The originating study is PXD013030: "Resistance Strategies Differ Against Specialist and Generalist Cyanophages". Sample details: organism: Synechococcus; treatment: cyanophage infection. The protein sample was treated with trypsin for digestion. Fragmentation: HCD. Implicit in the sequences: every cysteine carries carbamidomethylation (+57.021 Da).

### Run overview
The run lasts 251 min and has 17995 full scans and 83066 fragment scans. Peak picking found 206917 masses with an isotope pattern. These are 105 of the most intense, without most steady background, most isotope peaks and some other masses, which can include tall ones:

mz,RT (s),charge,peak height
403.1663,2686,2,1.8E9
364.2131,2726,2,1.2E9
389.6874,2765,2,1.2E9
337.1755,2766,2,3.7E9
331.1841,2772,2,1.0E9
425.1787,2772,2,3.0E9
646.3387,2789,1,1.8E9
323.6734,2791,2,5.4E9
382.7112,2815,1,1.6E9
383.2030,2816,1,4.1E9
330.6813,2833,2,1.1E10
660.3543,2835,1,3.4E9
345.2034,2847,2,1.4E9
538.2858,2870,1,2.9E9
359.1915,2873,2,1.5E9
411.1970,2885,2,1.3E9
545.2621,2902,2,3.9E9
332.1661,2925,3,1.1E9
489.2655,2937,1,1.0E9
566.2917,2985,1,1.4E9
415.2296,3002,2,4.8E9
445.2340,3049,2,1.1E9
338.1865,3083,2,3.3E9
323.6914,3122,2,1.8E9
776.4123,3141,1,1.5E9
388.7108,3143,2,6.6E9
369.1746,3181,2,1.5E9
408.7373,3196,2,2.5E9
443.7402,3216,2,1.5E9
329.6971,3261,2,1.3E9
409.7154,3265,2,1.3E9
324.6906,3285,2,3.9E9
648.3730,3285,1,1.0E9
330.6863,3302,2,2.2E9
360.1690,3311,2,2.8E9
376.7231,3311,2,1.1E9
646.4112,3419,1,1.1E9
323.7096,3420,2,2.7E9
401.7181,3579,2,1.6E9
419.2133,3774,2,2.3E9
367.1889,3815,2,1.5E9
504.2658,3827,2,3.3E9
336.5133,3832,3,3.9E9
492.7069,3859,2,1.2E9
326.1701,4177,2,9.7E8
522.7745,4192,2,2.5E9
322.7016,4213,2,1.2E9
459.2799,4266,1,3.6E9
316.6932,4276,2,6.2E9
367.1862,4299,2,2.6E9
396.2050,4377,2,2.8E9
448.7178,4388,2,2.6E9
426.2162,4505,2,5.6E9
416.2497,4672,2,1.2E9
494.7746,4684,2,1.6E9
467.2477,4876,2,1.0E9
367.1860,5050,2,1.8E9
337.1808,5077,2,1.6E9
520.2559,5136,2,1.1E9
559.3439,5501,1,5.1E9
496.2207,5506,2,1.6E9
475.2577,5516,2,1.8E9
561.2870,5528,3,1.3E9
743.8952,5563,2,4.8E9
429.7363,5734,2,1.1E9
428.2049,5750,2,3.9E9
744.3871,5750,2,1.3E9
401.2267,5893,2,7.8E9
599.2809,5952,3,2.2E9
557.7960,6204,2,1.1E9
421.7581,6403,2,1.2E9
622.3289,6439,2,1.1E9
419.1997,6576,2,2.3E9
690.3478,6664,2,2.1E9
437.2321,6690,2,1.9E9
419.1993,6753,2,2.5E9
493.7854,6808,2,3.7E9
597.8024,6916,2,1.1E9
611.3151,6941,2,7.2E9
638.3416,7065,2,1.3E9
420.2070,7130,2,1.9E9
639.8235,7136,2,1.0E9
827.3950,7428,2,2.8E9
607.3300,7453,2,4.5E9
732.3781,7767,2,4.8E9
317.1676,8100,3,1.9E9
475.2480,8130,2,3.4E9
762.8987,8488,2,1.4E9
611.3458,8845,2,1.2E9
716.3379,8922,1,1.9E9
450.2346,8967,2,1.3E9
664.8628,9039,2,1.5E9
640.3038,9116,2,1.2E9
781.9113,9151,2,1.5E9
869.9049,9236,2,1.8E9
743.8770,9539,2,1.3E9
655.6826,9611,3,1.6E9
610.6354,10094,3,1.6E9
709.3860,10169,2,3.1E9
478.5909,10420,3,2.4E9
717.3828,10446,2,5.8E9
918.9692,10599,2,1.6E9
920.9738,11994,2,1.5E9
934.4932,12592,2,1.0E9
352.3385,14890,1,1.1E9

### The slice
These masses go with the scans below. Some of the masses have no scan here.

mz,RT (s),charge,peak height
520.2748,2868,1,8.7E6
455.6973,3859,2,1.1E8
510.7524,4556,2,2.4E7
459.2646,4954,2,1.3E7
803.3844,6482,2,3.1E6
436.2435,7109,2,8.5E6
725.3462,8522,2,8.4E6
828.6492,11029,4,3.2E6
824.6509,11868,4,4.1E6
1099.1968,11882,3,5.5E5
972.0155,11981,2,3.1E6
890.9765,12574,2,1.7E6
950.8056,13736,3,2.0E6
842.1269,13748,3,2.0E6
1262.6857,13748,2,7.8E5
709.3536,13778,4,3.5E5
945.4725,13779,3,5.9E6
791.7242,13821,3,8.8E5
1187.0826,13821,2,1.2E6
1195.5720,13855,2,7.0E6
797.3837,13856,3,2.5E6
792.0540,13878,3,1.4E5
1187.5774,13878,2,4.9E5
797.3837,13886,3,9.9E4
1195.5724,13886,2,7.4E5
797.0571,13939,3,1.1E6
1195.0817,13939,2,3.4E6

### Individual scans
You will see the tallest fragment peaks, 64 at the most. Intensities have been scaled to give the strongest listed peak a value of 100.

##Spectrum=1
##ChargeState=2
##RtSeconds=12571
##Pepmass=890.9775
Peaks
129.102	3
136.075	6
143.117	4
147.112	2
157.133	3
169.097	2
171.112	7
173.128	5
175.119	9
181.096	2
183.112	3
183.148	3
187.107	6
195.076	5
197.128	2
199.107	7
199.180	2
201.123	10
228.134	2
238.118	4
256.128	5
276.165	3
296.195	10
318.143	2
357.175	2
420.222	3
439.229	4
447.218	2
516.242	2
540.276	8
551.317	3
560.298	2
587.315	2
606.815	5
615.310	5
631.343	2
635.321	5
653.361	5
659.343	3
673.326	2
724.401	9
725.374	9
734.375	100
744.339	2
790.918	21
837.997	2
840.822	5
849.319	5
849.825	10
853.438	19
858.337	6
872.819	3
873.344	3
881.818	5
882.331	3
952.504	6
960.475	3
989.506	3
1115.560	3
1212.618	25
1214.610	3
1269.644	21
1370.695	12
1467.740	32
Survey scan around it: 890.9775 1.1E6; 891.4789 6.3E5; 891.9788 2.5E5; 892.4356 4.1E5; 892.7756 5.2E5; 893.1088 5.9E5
Annotated peaks: {"y1": 175.119, "y2": 276.165, "y3": 439.229, "y4": 540.276, "y5": 653.361, "y6": 724.401, "y7": 853.438, "y8": 952.504, "y9": 1115.560, "y10": 1212.618, "y10++": 606.815, "y11": 1269.644, "y11++": 635.321, "y12": 1370.695, "y13": 1467.740, "y13++": 734.375, "y14++": 790.918, "b2": 201.123, "y13-H2O++": 725.374, "b2-H2O": 183.112, "b3-H2O": 296.195, "b6-H2O": 551.317, "a2": 173.128, "internal-PT-CO": 171.112, "internal-PT-H2O": 181.096, "internal-PT": 199.107, "internal-PTG-H2O": 238.118, "internal-PTG": 256.128, "internal-GPY": 318.143, "internal-PTGPY": 516.242, "internal-PTGPYV": 615.310, "immonium Y": 136.075}
Best hit: LSLPTGPYVEALTYTR
Confidence in the match: 99%

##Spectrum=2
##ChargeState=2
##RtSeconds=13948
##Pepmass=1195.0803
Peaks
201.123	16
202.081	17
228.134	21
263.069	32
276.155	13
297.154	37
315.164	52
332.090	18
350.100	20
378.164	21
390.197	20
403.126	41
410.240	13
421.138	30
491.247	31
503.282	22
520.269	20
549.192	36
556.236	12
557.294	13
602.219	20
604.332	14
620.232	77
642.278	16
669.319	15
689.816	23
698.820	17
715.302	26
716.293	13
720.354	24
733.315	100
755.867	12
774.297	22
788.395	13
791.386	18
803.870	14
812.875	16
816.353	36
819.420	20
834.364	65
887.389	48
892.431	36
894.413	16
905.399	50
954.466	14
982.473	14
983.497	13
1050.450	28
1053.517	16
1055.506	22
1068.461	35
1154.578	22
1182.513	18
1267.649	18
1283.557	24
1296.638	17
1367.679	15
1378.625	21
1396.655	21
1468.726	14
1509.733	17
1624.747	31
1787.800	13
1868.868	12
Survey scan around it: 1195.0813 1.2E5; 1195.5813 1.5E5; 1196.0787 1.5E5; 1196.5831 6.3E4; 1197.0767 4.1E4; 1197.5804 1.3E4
Annotated peaks: {"y3": 276.155, "y4": 390.197, "y5": 503.282, "b2": 263.069, "b3": 350.100, "b4": 421.138, "b5": 549.192, "b6": 620.232, "b7": 733.315, "b8": 834.364, "b9": 905.399, "b10": 1068.461, "b11": 1182.513, "b12": 1283.557, "b13": 1396.655, "b14": 1509.733, "b15": 1624.747, "b16": 1787.800, "b3-H2O": 332.090, "b4-H2O": 403.126, "b6-CH4SO": 556.236, "b6-H2O": 602.219, "b7-CH4SO": 669.319, "b7-H2O": 715.302, "b7-NH3": 716.293, "b8-H2O": 816.353, "b9-H2O": 887.389, "b10-H2O": 1050.450, "b13-H2O": 1378.625, "b17-H2O": 1868.868, "internal-SL": 201.123, "internal-NS": 202.081, "internal-IN": 228.134, "internal-INS-H2O": 297.154, "internal-INS": 315.164, "internal-DYV": 378.164, "internal-LDYV": 491.247}
Best hit: DM[Oxidation]SAQALTAYNTLLDYVINSLG
Confidence in the match: 99%

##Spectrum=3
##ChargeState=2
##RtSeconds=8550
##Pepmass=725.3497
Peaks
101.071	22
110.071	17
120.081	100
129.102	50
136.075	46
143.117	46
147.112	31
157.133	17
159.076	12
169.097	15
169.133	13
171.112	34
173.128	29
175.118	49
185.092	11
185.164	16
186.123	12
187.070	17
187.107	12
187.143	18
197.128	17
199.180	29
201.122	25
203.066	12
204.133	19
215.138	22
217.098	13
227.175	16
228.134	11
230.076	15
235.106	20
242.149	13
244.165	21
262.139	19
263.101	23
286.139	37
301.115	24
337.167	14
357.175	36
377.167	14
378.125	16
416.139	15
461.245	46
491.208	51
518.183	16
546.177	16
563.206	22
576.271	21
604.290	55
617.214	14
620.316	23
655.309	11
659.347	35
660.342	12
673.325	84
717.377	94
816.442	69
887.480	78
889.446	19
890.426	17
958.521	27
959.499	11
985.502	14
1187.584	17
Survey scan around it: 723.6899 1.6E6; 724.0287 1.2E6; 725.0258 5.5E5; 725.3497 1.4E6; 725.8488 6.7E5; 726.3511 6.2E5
Annotated peaks: {"y1": 147.112, "y2": 262.139, "y3": 377.167, "y4": 491.208, "y5": 604.290, "y6": 717.377, "y7": 816.442, "y8": 887.480, "y9": 958.521, "y11": 1187.584, "b2": 263.101, "b3": 378.125, "b5": 563.206, "y1-H2O": 129.102, "b5-NH3": 546.177, "b6-NH3": 617.214, "a2": 235.106, "internal-AAV": 242.149, "internal-DNA": 301.115, "internal-DDNA": 416.139, "immonium F": 120.081}
Best hit: FDDNAAVIINDDK
Confidence in the match: 90%

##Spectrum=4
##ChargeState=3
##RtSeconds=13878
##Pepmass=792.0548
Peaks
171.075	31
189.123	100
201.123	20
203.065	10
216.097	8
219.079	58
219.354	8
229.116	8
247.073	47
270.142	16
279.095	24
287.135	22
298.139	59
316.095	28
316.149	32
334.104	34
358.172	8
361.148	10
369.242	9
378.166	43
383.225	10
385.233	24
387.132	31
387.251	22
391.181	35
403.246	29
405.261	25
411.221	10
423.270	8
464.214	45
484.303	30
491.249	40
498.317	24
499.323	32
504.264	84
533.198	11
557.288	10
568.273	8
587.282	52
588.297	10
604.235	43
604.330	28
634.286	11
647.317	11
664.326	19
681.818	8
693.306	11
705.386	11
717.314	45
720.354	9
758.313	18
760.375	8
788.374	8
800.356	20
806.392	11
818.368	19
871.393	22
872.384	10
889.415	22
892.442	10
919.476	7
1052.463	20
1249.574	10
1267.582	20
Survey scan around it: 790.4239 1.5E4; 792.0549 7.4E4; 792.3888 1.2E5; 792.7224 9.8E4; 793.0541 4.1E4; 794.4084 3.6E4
Annotated peaks: {"y2": 189.123, "y4": 391.181, "y5": 504.264, "b2": 247.073, "b3": 334.104, "b5": 533.198, "b6": 604.235, "b7": 717.314, "b8": 818.368, "b9": 889.415, "b10": 1052.463, "b3-H2O": 316.095, "b4-H2O": 387.132, "b8-H2O": 800.356, "b9-H2O": 871.393, "b9-NH3": 872.384, "a2": 219.079, "internal-SL": 201.123, "internal-N[Deamidated]S": 203.065, "internal-NT": 216.097, "internal-LD": 229.116, "internal-DY": 279.095, "internal-SAQ": 287.135, "internal-IN[Deamidated]S-H2O": 298.139, "internal-IN[Deamidated]S": 316.149, "internal-SAQA": 358.172, "internal-DYV": 378.166, "internal-LDYV": 491.249}
Best hit: DMSAQALTAYNTLLDYVIN[Deamidated]SLG
Confidence in the match: 90%

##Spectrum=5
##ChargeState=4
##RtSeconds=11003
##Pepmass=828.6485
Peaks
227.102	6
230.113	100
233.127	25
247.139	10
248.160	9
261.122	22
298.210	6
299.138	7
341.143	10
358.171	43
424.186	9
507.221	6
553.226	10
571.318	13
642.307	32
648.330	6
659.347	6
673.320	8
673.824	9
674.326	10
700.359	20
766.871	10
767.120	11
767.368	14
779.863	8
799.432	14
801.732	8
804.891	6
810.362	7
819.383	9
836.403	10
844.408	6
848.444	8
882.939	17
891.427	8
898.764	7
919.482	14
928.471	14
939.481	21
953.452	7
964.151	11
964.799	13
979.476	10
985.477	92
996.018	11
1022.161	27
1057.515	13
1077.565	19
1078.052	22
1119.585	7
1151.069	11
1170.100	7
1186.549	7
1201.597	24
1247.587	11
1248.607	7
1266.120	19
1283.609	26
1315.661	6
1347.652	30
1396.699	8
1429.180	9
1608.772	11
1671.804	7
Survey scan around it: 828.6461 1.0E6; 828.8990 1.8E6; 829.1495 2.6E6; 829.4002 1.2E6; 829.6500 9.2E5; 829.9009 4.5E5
Annotated peaks: {"y2": 248.160, "y5": 571.318, "y6": 700.359, "y7": 799.432, "y8": 928.471, "y9": 1057.515, "y10": 1186.549, "y11": 1283.609, "y11++": 642.307, "y12": 1396.699, "y14": 1608.772, "y14++": 804.891, "y15++": 882.939, "y16++": 939.481, "y17++": 996.018, "y18++": 1077.565, "y19++": 1151.069, "y20++": 1201.597, "y21++": 1266.120, "y21+++": 844.408, "y22++": 1347.652, "y22+++": 898.764, "y23++": 1429.180, "y24+++": 985.477, "b2": 230.113, "b3": 358.171, "b3-NH3": 341.143, "internal-PE": 227.102, "internal-PY-CO": 233.127, "internal-PY": 261.122, "internal-PYY": 424.186, "internal-PYYE": 553.226}
Best hit: TQQPYYETM[Oxidation]YILRPDIPEEEVESHVTK
Confidence in the match: 99%

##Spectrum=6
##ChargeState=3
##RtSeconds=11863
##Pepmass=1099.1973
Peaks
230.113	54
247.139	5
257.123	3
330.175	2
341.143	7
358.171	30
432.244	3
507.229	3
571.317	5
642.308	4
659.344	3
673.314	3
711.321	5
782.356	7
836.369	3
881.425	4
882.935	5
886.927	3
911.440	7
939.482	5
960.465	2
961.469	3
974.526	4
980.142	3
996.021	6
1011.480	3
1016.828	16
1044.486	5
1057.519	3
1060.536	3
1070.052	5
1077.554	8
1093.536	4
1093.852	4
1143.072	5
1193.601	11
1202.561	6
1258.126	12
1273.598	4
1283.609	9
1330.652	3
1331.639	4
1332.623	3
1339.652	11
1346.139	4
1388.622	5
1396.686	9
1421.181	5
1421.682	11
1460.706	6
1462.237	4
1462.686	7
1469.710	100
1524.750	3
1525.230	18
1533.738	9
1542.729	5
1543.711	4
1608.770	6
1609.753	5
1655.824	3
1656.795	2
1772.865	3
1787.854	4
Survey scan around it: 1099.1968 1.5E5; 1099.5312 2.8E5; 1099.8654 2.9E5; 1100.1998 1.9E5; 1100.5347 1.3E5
Compared with scan 5, this peptide measures about 15.99 Da lighter. The peaks in common include scan 5's y11, y11++, y12, y14, y15++, y16++, y17++ and y18++. Moved by the same mass, divided by the ion's charge: scan 5's y19++ to 1143.072, y20++ to 1193.601, y21++ to 1258.126, y22++ to 1339.652, y23++ to 1421.181.
Annotated peaks: {"y5": 571.317, "y9": 1057.519, "y11": 1283.609, "y11++": 642.308, "y12": 1396.686, "y14": 1608.770, "y15++": 882.935, "y16++": 939.482, "y17++": 996.021, "y18++": 1077.554, "y19++": 1143.072, "y20++": 1193.601, "y21++": 1258.126, "y22++": 1339.652, "y23++": 1421.181, "y24++": 1469.710, "y24+++": 980.142, "y25++": 1533.738, "b2": 230.113, "b3": 358.171, "y8-NH3": 911.440, "y22-H2O++": 1330.652, "y24-H2O++": 1460.706, "y25-NH3++": 1525.230, "b3-NH3": 341.143, "a3": 330.175, "internal-QQ": 257.123, "y23++ isotope": 1421.682}
Best hit: TQQPYYETMYILRPDIPEEEVESHVTK
Confidence in the match: 99%

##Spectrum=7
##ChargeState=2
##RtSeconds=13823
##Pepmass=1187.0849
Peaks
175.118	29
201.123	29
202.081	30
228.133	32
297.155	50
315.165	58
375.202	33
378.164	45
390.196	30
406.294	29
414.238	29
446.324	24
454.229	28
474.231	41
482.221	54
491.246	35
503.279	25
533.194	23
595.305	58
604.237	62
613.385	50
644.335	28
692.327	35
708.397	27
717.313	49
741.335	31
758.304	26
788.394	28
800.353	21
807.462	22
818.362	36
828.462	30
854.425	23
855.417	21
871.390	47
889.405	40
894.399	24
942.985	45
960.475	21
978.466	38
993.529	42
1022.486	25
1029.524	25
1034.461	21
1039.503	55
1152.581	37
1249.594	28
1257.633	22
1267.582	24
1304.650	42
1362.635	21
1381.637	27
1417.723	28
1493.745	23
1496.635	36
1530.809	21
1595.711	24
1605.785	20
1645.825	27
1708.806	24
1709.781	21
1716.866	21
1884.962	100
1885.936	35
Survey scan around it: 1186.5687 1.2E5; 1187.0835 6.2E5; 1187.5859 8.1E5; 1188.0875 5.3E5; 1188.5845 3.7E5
Compared with scan 4, this peptide measures about 0.99 Da lighter. Shared peaks include scan 4's b5, b6, b7, b8 and b9. Moved by the same mass: that scan's y4 to 390.196, y5 to 503.279.
Annotated peaks: {"y4": 390.196, "y5": 503.279, "y9": 993.529, "b5": 533.194, "b6": 604.237, "b7": 717.313, "b8": 818.362, "b9": 889.405, "b12": 1267.582, "b14": 1493.745, "y12-NH3": 1304.650, "b8-H2O": 800.353, "b9-H2O": 871.390, "b10-H2O": 1034.461, "b13-H2O": 1362.635, "internal-INS-H2O": 297.155, "internal-INS": 315.165, "internal-DYV": 378.164, "internal-LDYV": 491.246}
Best hit: DMSAQALTAYNTLLDYVINSLG
Confidence in the match: 90%

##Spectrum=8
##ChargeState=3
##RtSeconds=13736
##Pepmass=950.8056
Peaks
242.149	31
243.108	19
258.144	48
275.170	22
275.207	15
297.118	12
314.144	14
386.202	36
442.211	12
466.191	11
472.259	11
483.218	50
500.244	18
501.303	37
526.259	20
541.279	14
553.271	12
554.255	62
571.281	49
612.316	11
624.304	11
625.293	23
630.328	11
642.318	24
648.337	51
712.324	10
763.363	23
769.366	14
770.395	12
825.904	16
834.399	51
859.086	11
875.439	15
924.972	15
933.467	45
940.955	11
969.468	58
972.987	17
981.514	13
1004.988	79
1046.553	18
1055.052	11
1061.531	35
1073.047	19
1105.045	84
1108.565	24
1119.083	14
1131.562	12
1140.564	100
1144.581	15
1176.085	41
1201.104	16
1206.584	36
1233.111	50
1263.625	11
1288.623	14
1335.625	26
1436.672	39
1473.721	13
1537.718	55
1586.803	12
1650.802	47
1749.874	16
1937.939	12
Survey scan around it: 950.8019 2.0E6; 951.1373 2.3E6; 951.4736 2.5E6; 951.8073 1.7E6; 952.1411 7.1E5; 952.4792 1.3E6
Annotated peaks: {"y2": 275.207, "y4": 501.303, "y5": 648.337, "y6": 763.363, "y7": 834.399, "y8": 933.467, "y9": 1046.553, "y10": 1206.584, "y11": 1335.625, "y12": 1436.672, "y13": 1537.718, "y13++": 769.366, "y14": 1650.802, "y14++": 825.904, "y15": 1749.874, "y15++": 875.439, "y16++": 940.955, "y17": 1937.939, "y17++": 969.468, "y18++": 1004.988, "y19++": 1061.531, "y20++": 1105.045, "y21++": 1140.564, "y22++": 1176.085, "y23++": 1233.111, "b3": 258.144, "b4": 386.202, "b5": 500.244, "b6": 571.281, "b7": 642.318, "y4-H2O++": 242.149, "y5-H2O": 630.328, "y13-CH4SO": 1473.721, "y14-CH4SO": 1586.803, "y18-CH4SO++": 972.987, "y20-CH4SO++": 1073.047, "y21-CH4SO++": 1108.565, "y21-H2O++": 1131.562, "y23-CH4SO++": 1201.104, "y24-NH3++": 1288.623, "b5-NH3": 483.218, "b6-H2O": 553.271, "b6-NH3": 554.255, "b7-H2O": 624.304, "b7-NH3": 625.293, "b8-NH3": 712.324, "internal-QN": 243.108, "internal-QNA": 314.144}
Best hit: SGLQNAASIAGMVLTTECIVADM[Oxidation]PEKK
Confidence in the match: 99%

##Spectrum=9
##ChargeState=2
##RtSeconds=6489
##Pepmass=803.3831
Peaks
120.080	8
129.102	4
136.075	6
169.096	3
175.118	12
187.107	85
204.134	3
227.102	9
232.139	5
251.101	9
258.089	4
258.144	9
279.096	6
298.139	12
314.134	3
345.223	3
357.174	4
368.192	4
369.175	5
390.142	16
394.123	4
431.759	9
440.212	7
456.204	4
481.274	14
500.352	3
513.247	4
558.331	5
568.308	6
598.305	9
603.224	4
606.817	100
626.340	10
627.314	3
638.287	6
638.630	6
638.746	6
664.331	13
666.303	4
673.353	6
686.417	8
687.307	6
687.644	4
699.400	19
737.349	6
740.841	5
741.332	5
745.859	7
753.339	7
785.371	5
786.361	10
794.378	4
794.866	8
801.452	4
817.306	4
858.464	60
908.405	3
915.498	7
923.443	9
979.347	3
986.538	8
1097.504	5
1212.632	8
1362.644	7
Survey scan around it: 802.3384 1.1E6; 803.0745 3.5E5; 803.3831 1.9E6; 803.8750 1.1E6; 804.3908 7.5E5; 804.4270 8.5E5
Annotated peaks: {"y1": 175.118, "y2": 232.139, "y3": 345.223, "y5": 558.331, "y6": 673.353, "y7": 801.452, "y8": 915.498, "y9": 986.538, "y11": 1212.632, "y11++": 606.817, "y12++": 664.331, "y13++": 745.859, "b2": 279.096, "b3": 394.123, "y11-NH3++": 598.305, "y13-NH3++": 737.349, "a2": 251.101, "parent-H2O++": 794.378, "parent-NH3++": 794.866, "internal-PEA": 298.139, "immonium Y": 136.075}
Best hit: DYDPEANKDNVLGR
Confidence in the match: 90%

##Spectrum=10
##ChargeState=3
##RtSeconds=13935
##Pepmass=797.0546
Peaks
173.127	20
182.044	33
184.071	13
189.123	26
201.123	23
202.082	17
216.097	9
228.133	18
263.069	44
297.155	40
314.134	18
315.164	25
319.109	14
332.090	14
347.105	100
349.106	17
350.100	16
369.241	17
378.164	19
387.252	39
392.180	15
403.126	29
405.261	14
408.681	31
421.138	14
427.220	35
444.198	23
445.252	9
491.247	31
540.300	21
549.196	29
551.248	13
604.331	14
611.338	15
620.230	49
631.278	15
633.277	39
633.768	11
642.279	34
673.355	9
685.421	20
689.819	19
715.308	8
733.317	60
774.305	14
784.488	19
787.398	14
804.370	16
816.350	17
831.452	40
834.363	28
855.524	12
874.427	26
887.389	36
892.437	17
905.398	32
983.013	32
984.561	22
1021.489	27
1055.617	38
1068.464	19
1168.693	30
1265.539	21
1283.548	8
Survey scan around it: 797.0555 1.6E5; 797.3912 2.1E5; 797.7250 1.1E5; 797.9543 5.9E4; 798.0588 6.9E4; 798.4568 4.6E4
Same neutral mass as scan 2, at another charge and at about the same time. Recurring here: scan 2's b4, b5, b6, b7, b8, b9, b10 and b12.
Annotated peaks: {"y2": 189.123, "b2": 263.069, "b3": 350.100, "b4": 421.138, "b5": 549.196, "b6": 620.230, "b7": 733.317, "b8": 834.363, "b9": 905.398, "b10": 1068.464, "b12": 1283.548, "b3-H2O": 332.090, "b4-H2O": 403.126, "b7-H2O": 715.308, "b8-H2O": 816.350, "b9-H2O": 887.389, "b12-H2O": 1265.539, "internal-INS-H2O": 297.155, "internal-INS": 315.164, "internal-DYV": 378.164, "internal-LDY": 392.180, "internal-LDYV": 491.247}
Best hit: DM[Oxidation]SAQALTAYNTLLDYVINSLG
Confidence in the match: 99%

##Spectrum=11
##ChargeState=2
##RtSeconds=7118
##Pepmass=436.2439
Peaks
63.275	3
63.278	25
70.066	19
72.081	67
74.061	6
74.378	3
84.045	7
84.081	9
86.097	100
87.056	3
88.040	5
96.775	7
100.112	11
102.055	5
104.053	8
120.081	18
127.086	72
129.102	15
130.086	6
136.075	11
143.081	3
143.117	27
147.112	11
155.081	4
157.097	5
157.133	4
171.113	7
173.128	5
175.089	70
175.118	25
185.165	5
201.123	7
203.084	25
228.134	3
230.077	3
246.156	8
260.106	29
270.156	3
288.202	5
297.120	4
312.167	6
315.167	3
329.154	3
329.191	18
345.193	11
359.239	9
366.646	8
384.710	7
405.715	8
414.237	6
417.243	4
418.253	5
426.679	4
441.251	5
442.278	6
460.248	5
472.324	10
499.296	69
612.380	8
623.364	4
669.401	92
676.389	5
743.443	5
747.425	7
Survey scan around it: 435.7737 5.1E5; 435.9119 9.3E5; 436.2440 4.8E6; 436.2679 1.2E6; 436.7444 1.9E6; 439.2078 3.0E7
Annotated peaks: {"y1": 175.118, "y3": 329.191, "y4": 442.278, "y5": 499.296, "y6": 612.380, "y7": 669.401, "b2": 203.084, "b3": 260.106, "y3-NH3": 312.167, "a2": 175.089, "internal-GP-CO": 127.086, "internal-GI-CO": 143.117, "internal-GP": 155.081, "internal-GI": 171.113, "internal-GIG": 228.134, "immonium P": 70.066, "immonium L/I": 86.097, "immonium M": 104.053}
Best hit: AMGIGIGPR
Confidence in the match: 99%

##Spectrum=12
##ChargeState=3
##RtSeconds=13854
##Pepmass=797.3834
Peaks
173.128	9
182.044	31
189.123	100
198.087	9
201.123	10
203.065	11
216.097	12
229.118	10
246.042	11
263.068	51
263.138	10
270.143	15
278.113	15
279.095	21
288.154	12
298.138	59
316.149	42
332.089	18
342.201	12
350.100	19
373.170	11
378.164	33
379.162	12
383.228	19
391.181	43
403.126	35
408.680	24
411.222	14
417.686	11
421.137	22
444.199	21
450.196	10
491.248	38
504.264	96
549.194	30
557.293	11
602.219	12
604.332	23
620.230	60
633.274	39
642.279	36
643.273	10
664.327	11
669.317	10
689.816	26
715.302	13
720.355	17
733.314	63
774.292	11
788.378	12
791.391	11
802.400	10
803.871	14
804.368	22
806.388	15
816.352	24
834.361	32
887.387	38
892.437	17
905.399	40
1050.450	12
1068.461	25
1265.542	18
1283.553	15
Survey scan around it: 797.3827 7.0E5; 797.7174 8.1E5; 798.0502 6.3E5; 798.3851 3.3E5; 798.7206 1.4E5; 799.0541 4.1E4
Against scan 2, this peptide measures about 0.98 Da heavier. The peaks in common include that scan's b4, b5, b6, b7, b8, b9, b10 and b12. Moved by the same mass: that scan's y4 to 391.181, y5 to 504.264.
Annotated peaks: {"y2": 189.123, "y4": 391.181, "y5": 504.264, "b2": 263.068, "b3": 350.100, "b4": 421.137, "b5": 549.194, "b6": 620.230, "b7": 733.314, "b8": 834.361, "b9": 905.399, "b10": 1068.461, "b12": 1283.553, "y4-H2O": 373.170, "b3-H2O": 332.089, "b4-H2O": 403.126, "b6-H2O": 602.219, "b7-CH4SO": 669.317, "b7-H2O": 715.302, "b8-H2O": 816.352, "b9-H2O": 887.387, "b10-H2O": 1050.450, "b12-H2O": 1265.542, "internal-SL-CO": 173.128, "internal-NT-H2O": 198.087, "internal-SL": 201.123, "internal-N[Deamidated]S": 203.065, "internal-NT": 216.097, "internal-LD": 229.118, "internal-YV": 263.138, "internal-YN": 278.113, "internal-DY": 279.095, "internal-IN[Deamidated]S-H2O": 298.138, "internal-IN[Deamidated]S": 316.149, "internal-LLD": 342.201, "internal-DYV": 378.164, "internal-YNT": 379.162, "internal-TAYN": 450.196, "internal-LDYV": 491.248}
Best hit: DM[Oxidation]SAQALTAYNTLLDYVIN[Deamidated]SLG
Confidence in the match: 95%

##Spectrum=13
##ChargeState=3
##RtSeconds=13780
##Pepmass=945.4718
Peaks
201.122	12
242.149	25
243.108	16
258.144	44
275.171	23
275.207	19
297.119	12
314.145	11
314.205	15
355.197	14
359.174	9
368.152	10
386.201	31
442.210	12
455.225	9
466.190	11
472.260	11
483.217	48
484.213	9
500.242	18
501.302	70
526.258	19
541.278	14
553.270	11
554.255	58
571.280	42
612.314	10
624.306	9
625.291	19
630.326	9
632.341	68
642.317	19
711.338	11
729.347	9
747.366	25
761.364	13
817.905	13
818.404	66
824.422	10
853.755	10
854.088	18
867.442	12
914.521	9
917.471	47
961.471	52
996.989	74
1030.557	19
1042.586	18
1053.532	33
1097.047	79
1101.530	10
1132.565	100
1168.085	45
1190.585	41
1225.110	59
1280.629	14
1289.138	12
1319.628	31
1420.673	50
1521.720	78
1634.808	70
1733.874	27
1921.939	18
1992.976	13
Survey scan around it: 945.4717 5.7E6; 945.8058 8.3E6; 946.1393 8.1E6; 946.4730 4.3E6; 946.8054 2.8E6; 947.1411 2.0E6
Relative to scan 8, this peptide measures about 16.00 Da lighter. The peaks in common include scan 8's b3, b4, b5, b6, b7, y2 and y4. Moved by the same mass: scan 8's y5 to 632.341, y6 to 747.366, y7 to 818.404, y8 to 917.471, y9 to 1030.557.
Annotated peaks: {"y2": 275.207, "y4": 501.302, "y5": 632.341, "y6": 747.366, "y7": 818.404, "y8": 917.471, "y9": 1030.557, "y10": 1190.585, "y11": 1319.628, "y12": 1420.673, "y13": 1521.720, "y13++": 761.364, "y14": 1634.808, "y14++": 817.905, "y15": 1733.874, "y15++": 867.442, "y17": 1921.939, "y17++": 961.471, "y18": 1992.976, "y18++": 996.989, "y19++": 1053.532, "y20++": 1097.047, "y21++": 1132.565, "y22++": 1168.085, "y23++": 1225.110, "y24++": 1289.138, "b3": 258.144, "b4": 386.201, "b5": 500.242, "b6": 571.280, "b7": 642.317, "b8": 729.347, "b12": 1101.530, "y4-H2O++": 242.149, "y24-NH3++": 1280.629, "b5-NH3": 483.217, "b6-H2O": 553.270, "b6-NH3": 554.255, "b7-H2O": 624.306, "b7-NH3": 625.291, "b8-H2O": 711.338, "b9-H2O": 824.422, "internal-SI": 201.122, "internal-QN": 243.108, "internal-QNA": 314.145, "internal-VLT": 314.205, "internal-PEK": 355.197, "internal-AGMV": 359.174}
Best hit: SGLQNAASIAGMVLTTECIVADMPEKK
Confidence in the match: 99%

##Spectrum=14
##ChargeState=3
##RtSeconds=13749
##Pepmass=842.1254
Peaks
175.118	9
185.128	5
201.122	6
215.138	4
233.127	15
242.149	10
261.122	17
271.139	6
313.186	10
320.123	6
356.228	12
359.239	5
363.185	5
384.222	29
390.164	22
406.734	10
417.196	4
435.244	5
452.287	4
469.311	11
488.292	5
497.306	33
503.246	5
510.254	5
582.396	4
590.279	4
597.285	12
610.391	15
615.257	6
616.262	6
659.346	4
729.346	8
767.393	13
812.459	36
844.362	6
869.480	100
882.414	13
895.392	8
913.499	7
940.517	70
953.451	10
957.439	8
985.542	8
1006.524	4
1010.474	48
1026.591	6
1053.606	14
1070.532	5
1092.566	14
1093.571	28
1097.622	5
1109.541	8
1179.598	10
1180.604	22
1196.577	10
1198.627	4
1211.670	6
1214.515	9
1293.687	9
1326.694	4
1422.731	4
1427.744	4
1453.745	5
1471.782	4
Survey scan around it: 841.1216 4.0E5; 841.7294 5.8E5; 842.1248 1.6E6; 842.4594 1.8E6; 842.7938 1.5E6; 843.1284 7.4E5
Annotated peaks: {"y1": 175.118, "y3": 359.239, "y7": 812.459, "y7++": 406.734, "y8": 869.480, "y8++": 435.244, "y9": 940.517, "y10": 1053.606, "y12": 1211.670, "y13": 1326.694, "y14": 1427.744, "b3": 242.149, "b4": 313.186, "b5": 384.222, "b6": 497.306, "b7": 610.391, "b10": 913.499, "b12": 1097.622, "b16-H2O": 1453.745, "a5": 356.228, "a6": 469.311, "a7": 582.396, "internal-IA": 185.128, "internal-IS": 201.122, "internal-TL": 215.138, "internal-ISTD": 417.196}
Best hit: AGIAAIISTDIATDGTLAGPNLEALR
Confidence in the match: 99%

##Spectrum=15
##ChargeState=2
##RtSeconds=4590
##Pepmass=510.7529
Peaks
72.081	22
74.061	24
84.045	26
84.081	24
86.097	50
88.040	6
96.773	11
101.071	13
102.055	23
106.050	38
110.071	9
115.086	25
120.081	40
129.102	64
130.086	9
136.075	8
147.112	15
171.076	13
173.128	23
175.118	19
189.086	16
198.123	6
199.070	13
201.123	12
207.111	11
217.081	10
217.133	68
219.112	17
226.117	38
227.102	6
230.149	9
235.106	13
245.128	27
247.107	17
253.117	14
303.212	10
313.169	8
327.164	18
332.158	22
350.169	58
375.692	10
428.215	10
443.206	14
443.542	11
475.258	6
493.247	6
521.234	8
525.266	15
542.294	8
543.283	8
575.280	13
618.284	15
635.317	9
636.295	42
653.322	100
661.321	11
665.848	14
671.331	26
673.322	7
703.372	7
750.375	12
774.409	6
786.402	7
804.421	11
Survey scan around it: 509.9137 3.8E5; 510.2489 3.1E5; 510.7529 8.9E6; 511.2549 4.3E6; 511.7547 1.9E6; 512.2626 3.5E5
Annotated peaks: {"y1": 106.050, "y2": 253.117, "y3": 350.169, "y5": 575.280, "y6": 703.372, "y7": 804.421, "b2": 217.081, "b6": 671.331, "y1-H2O": 88.040, "y2-H2O": 235.106, "y3-H2O": 332.158, "y7-H2O": 786.402, "b2-H2O": 199.070, "b4-H2O": 428.215, "b5-H2O": 525.266, "b6-H2O": 653.322, "b6-H2O++": 327.164, "b7-H2O": 750.375, "b7-H2O++": 375.692, "a1": 102.055, "a2": 189.086, "immonium T": 74.061, "immonium E-H2O": 84.045, "immonium K-NH3": 84.081, "immonium Q": 101.071, "immonium F": 120.081}
Best hit: ESTKPQPFS
Confidence in the match: 99%

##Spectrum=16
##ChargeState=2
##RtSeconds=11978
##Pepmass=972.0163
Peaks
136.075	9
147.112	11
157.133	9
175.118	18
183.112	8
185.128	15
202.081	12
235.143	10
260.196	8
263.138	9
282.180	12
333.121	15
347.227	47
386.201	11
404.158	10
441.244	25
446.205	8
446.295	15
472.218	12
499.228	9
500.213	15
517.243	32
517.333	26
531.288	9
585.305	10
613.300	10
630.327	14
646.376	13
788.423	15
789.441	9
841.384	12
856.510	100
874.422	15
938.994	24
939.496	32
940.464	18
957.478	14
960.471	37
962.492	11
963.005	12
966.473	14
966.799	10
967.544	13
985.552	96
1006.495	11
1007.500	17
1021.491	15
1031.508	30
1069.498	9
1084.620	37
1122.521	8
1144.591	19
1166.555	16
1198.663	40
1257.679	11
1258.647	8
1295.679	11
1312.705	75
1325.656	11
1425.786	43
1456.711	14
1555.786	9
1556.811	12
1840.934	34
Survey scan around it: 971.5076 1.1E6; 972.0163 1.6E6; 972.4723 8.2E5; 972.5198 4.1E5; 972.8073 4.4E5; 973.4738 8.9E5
Annotated peaks: {"y1": 147.112, "y2": 260.196, "y3": 347.227, "y4": 446.295, "y5": 517.333, "y6": 646.376, "y8": 856.510, "y9": 985.552, "y10": 1084.620, "y11": 1198.663, "y12": 1312.705, "y13": 1425.786, "b2": 185.128, "b4": 386.201, "b5": 517.243, "b6": 630.327, "b9": 957.478, "y9-H2O": 967.544, "y12-NH3": 1295.679, "b5-H2O": 499.228, "b5-NH3": 500.213, "b6-NH3": 613.300, "b8-NH3": 841.384, "b10-NH3": 1069.498, "b11-NH3": 1166.555, "a2": 157.133, "parent-NH3++": 963.005, "internal-SN": 202.081, "internal-SNM": 333.121, "internal-ASNM": 404.158, "internal-LNNV": 441.244, "internal-SNML": 446.205}
Best hit: LASNMLNNVEPLEAVSLK selected as M+1
Confidence in the match: 99%

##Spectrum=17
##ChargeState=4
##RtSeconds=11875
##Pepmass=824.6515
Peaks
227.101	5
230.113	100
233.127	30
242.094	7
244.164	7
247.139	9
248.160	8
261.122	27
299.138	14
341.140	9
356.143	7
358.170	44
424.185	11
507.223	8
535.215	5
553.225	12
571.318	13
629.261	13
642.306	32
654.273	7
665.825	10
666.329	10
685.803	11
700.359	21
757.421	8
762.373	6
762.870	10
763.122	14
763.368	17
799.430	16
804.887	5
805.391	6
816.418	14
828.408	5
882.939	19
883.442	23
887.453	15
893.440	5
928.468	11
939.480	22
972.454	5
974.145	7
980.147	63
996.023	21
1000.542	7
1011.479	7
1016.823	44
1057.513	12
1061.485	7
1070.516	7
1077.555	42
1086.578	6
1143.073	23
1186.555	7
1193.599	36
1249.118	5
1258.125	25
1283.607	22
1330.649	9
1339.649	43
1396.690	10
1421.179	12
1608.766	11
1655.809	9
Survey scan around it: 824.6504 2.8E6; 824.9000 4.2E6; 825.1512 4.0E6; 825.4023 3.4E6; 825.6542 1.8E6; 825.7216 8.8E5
The same neutral mass as scan 6, at another charge and at about the same time. Shared peaks include that scan's y17++, y18++, y19++, y20++, y21++, y22++, y23++ and y24+++.
Annotated peaks: {"y2": 248.160, "y5": 571.318, "y6": 700.359, "y7": 799.430, "y8": 928.468, "y9": 1057.513, "y10": 1186.555, "y11": 1283.607, "y11++": 642.306, "y12": 1396.690, "y14": 1608.766, "y14++": 804.887, "y15++": 882.939, "y16++": 939.480, "y17++": 996.023, "y18++": 1077.555, "y19++": 1143.073, "y20++": 1193.599, "y21++": 1258.125, "y22++": 1339.649, "y22+++": 893.440, "y23++": 1421.179, "y24+++": 980.147, "b2": 230.113, "b3": 358.170, "y21-H2O++": 1249.118, "y22-H2O++": 1330.649, "b3-NH3": 341.140, "internal-PE": 227.101, "internal-PY-CO": 233.127, "internal-PY": 261.122, "internal-PEE": 356.143, "internal-PYY": 424.185, "internal-PYYE": 553.225, "internal-PYYET": 654.273, "y14++ isotope": 805.391, "y15++ isotope": 883.442}
Best hit: TQQPYYETMYILRPDIPEEEVESHVTK
Confidence in the match: 99%

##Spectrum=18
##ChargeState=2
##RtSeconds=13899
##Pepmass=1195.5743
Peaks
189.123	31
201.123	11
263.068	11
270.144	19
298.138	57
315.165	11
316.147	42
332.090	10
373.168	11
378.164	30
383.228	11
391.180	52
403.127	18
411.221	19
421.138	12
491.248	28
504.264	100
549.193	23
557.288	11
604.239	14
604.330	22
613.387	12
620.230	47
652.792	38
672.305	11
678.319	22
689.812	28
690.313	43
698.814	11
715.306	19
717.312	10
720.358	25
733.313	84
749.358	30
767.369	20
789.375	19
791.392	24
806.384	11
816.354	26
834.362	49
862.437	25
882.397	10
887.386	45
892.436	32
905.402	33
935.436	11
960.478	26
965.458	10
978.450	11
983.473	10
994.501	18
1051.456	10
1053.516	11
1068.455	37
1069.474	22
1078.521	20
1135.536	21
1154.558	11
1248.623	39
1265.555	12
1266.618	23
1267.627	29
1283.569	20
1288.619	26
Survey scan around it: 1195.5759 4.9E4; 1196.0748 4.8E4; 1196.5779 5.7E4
The same neutral mass as scan 12, at another charge. The peaks in common include that scan's b7, b8, b9, b10, b12, y2, y4 and y5.
Annotated peaks: {"y2": 189.123, "y4": 391.180, "y5": 504.264, "y9": 994.501, "b2": 263.068, "b4": 421.138, "b5": 549.193, "b6": 620.230, "b7": 733.313, "b8": 834.362, "b9": 905.402, "b10": 1068.455, "b12": 1283.569, "y4-H2O": 373.168, "y7-NH3": 749.358, "b3-H2O": 332.090, "b4-H2O": 403.127, "b7-H2O": 715.306, "b8-H2O": 816.354, "b9-H2O": 887.386, "b12-H2O": 1265.555, "internal-SL": 201.123, "internal-IN[Deamidated]S-H2O": 298.138, "internal-IN[Deamidated]S": 316.147, "internal-DYV": 378.164, "internal-LDYV": 491.248}
Best hit: DM[Oxidation]SAQALTAYNTLLDYVIN[Deamidated]SLG
Confidence in the match: 98%

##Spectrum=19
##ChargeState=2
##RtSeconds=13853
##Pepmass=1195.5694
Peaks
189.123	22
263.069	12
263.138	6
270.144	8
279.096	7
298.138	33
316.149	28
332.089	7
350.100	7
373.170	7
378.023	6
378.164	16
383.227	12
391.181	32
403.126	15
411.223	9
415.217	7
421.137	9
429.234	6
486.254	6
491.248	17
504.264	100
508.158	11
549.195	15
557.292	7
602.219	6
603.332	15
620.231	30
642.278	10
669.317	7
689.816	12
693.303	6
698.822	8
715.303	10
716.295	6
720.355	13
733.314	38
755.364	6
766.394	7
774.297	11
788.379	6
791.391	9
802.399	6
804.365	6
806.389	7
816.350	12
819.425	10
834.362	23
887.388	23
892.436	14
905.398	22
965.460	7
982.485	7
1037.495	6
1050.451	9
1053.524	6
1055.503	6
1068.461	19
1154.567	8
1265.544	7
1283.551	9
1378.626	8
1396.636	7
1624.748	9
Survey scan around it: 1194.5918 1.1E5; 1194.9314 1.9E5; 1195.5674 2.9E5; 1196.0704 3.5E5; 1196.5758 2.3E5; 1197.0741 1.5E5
The same neutral mass as scan 12, in a different charge state and at about the same time. Recurring here: scan 12's b7, b8, b9, b10, b12, y2, y4 and y5.
Annotated peaks: {"y2": 189.123, "y4": 391.181, "y5": 504.264, "y6": 603.332, "y7": 766.394, "b2": 263.069, "b3": 350.100, "b4": 421.137, "b5": 549.195, "b6": 620.231, "b7": 733.314, "b8": 834.362, "b9": 905.398, "b10": 1068.461, "b12": 1283.551, "b13": 1396.636, "b15": 1624.748, "y4-H2O": 373.170, "y5-H2O": 486.254, "b3-H2O": 332.089, "b4-H2O": 403.126, "b6-H2O": 602.219, "b7-CH4SO": 669.317, "b7-H2O": 715.303, "b7-NH3": 716.295, "b8-H2O": 816.350, "b9-H2O": 887.388, "b10-H2O": 1050.451, "b12-H2O": 1265.544, "b13-H2O": 1378.626, "internal-YV": 263.138, "internal-DY": 279.096, "internal-IN[Deamidated]S-H2O": 298.138, "internal-IN[Deamidated]S": 316.149, "internal-DYV": 378.164, "internal-VIN[Deamidated]S": 415.217, "internal-IN[Deamidated]SL": 429.234, "internal-LDYV": 491.248}
Best hit: DM[Oxidation]SAQALTAYNTLLDYVIN[Deamidated]SLG
Confidence in the match: 98%

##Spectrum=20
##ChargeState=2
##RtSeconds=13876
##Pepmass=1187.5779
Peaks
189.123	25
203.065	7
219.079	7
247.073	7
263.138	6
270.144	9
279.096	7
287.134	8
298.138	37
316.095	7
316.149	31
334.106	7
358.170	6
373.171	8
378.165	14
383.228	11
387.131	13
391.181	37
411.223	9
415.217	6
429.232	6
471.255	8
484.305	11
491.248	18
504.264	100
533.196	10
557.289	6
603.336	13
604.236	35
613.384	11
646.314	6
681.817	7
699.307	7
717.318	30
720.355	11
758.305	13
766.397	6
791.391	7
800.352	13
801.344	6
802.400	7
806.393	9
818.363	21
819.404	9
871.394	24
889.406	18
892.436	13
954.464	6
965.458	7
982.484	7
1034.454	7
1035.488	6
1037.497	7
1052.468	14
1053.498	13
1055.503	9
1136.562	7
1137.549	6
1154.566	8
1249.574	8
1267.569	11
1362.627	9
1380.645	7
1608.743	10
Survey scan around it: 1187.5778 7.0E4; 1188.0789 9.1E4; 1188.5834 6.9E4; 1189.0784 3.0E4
The same neutral mass as scan 4, in a different charge state and at about the same time. Shared peaks include that scan's b6, b7, b8, b9, b10, y2, y4 and y5.
Annotated peaks: {"y2": 189.123, "y4": 391.181, "y5": 504.264, "y6": 603.336, "y7": 766.397, "b2": 247.073, "b3": 334.106, "b5": 533.196, "b6": 604.236, "b7": 717.318, "b8": 818.363, "b9": 889.406, "b10": 1052.468, "b12": 1267.569, "b13": 1380.645, "b15": 1608.743, "y4-H2O": 373.171, "b3-H2O": 316.095, "b4-H2O": 387.131, "b7-H2O": 699.307, "b8-H2O": 800.352, "b8-NH3": 801.344, "b9-H2O": 871.394, "b10-H2O": 1034.454, "b13-H2O": 1362.627, "a2": 219.079, "internal-N[Deamidated]S": 203.065, "internal-YV": 263.138, "internal-DY": 279.096, "internal-SAQ": 287.134, "internal-IN[Deamidated]S-H2O": 298.138, "internal-IN[Deamidated]S": 316.149, "internal-SAQA": 358.170, "internal-DYV": 378.165, "internal-VIN[Deamidated]S": 415.217, "internal-IN[Deamidated]SL": 429.232, "internal-LDYV": 491.248}
Best hit: DMSAQALTAYNTLLDYVIN[Deamidated]SLG
Confidence in the match: 98%

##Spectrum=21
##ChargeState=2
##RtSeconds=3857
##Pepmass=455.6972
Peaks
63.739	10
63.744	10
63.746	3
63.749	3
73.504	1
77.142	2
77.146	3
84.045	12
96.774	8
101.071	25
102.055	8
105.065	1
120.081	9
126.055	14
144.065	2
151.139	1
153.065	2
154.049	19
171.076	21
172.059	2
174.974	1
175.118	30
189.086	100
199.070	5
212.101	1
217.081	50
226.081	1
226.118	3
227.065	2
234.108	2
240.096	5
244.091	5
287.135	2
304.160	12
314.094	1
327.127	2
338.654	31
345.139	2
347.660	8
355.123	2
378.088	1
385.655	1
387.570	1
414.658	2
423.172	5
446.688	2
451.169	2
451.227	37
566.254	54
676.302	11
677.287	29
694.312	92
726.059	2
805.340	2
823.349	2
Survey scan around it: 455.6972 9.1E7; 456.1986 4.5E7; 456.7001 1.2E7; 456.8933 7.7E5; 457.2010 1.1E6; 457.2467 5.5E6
Annotated peaks: {"y1": 175.118, "y2": 304.160, "y3": 451.227, "y4": 566.254, "y5": 694.312, "y5++": 347.660, "y6": 823.349, "b2": 217.081, "b3": 345.139, "y2-NH3": 287.135, "y5-H2O": 676.302, "y5-NH3": 677.287, "y5-H2O++": 338.654, "y6-H2O": 805.340, "b2-H2O": 199.070, "b3-H2O": 327.127, "a2": 189.086, "parent-H2O++": 446.688, "internal-QD": 244.091, "immonium E-H2O": 84.045, "immonium Q": 101.071, "immonium E": 102.055, "immonium F": 120.081}
Best hit: SEQDFER
Confidence in the match: 99%

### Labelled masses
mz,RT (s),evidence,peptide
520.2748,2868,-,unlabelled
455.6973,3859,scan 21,SEQDFER
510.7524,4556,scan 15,ESTKPQPFS
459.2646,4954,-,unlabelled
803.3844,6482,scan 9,DYDPEANKDNVLGR
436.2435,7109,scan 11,AMGIGIGPR
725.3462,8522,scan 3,FDDNAAVIINDDK
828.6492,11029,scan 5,TQQPYYETM[Oxidation]YILRPDIPEEEVESHVTK
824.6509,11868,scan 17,TQQPYYETMYILRPDIPEEEVESHVTK
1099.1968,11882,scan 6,TQQPYYETMYILRPDIPEEEVESHVTK
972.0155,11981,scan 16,LASNMLNNVEPLEAVSLK selected as M+1
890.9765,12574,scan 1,LSLPTGPYVEALTYTR
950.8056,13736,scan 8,SGLQNAASIAGMVLTTECIVADM[Oxidation]PEKK
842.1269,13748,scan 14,AGIAAIISTDIATDGTLAGPNLEALR
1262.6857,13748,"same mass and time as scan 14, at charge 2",AGIAAIISTDIATDGTLAGPNLEALR
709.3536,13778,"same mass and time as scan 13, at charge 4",SGLQNAASIAGMVLTTECIVADMPEKK
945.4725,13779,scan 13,SGLQNAASIAGMVLTTECIVADMPEKK
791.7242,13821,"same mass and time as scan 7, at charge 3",DMSAQALTAYNTLLDYVINSLG
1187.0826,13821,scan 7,DMSAQALTAYNTLLDYVINSLG
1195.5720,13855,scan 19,DM[Oxidation]SAQALTAYNTLLDYVIN[Deamidated]SLG
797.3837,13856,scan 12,DM[Oxidation]SAQALTAYNTLLDYVIN[Deamidated]SLG
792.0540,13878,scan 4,DMSAQALTAYNTLLDYVIN[Deamidated]SLG
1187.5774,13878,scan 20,DMSAQALTAYNTLLDYVIN[Deamidated]SLG
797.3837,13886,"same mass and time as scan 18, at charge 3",DM[Oxidation]SAQALTAYNTLLDYVIN[Deamidated]SLG
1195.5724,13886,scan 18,DM[Oxidation]SAQALTAYNTLLDYVIN[Deamidated]SLG
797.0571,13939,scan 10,DM[Oxidation]SAQALTAYNTLLDYVINSLG
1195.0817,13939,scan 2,DM[Oxidation]SAQALTAYNTLLDYVINSLG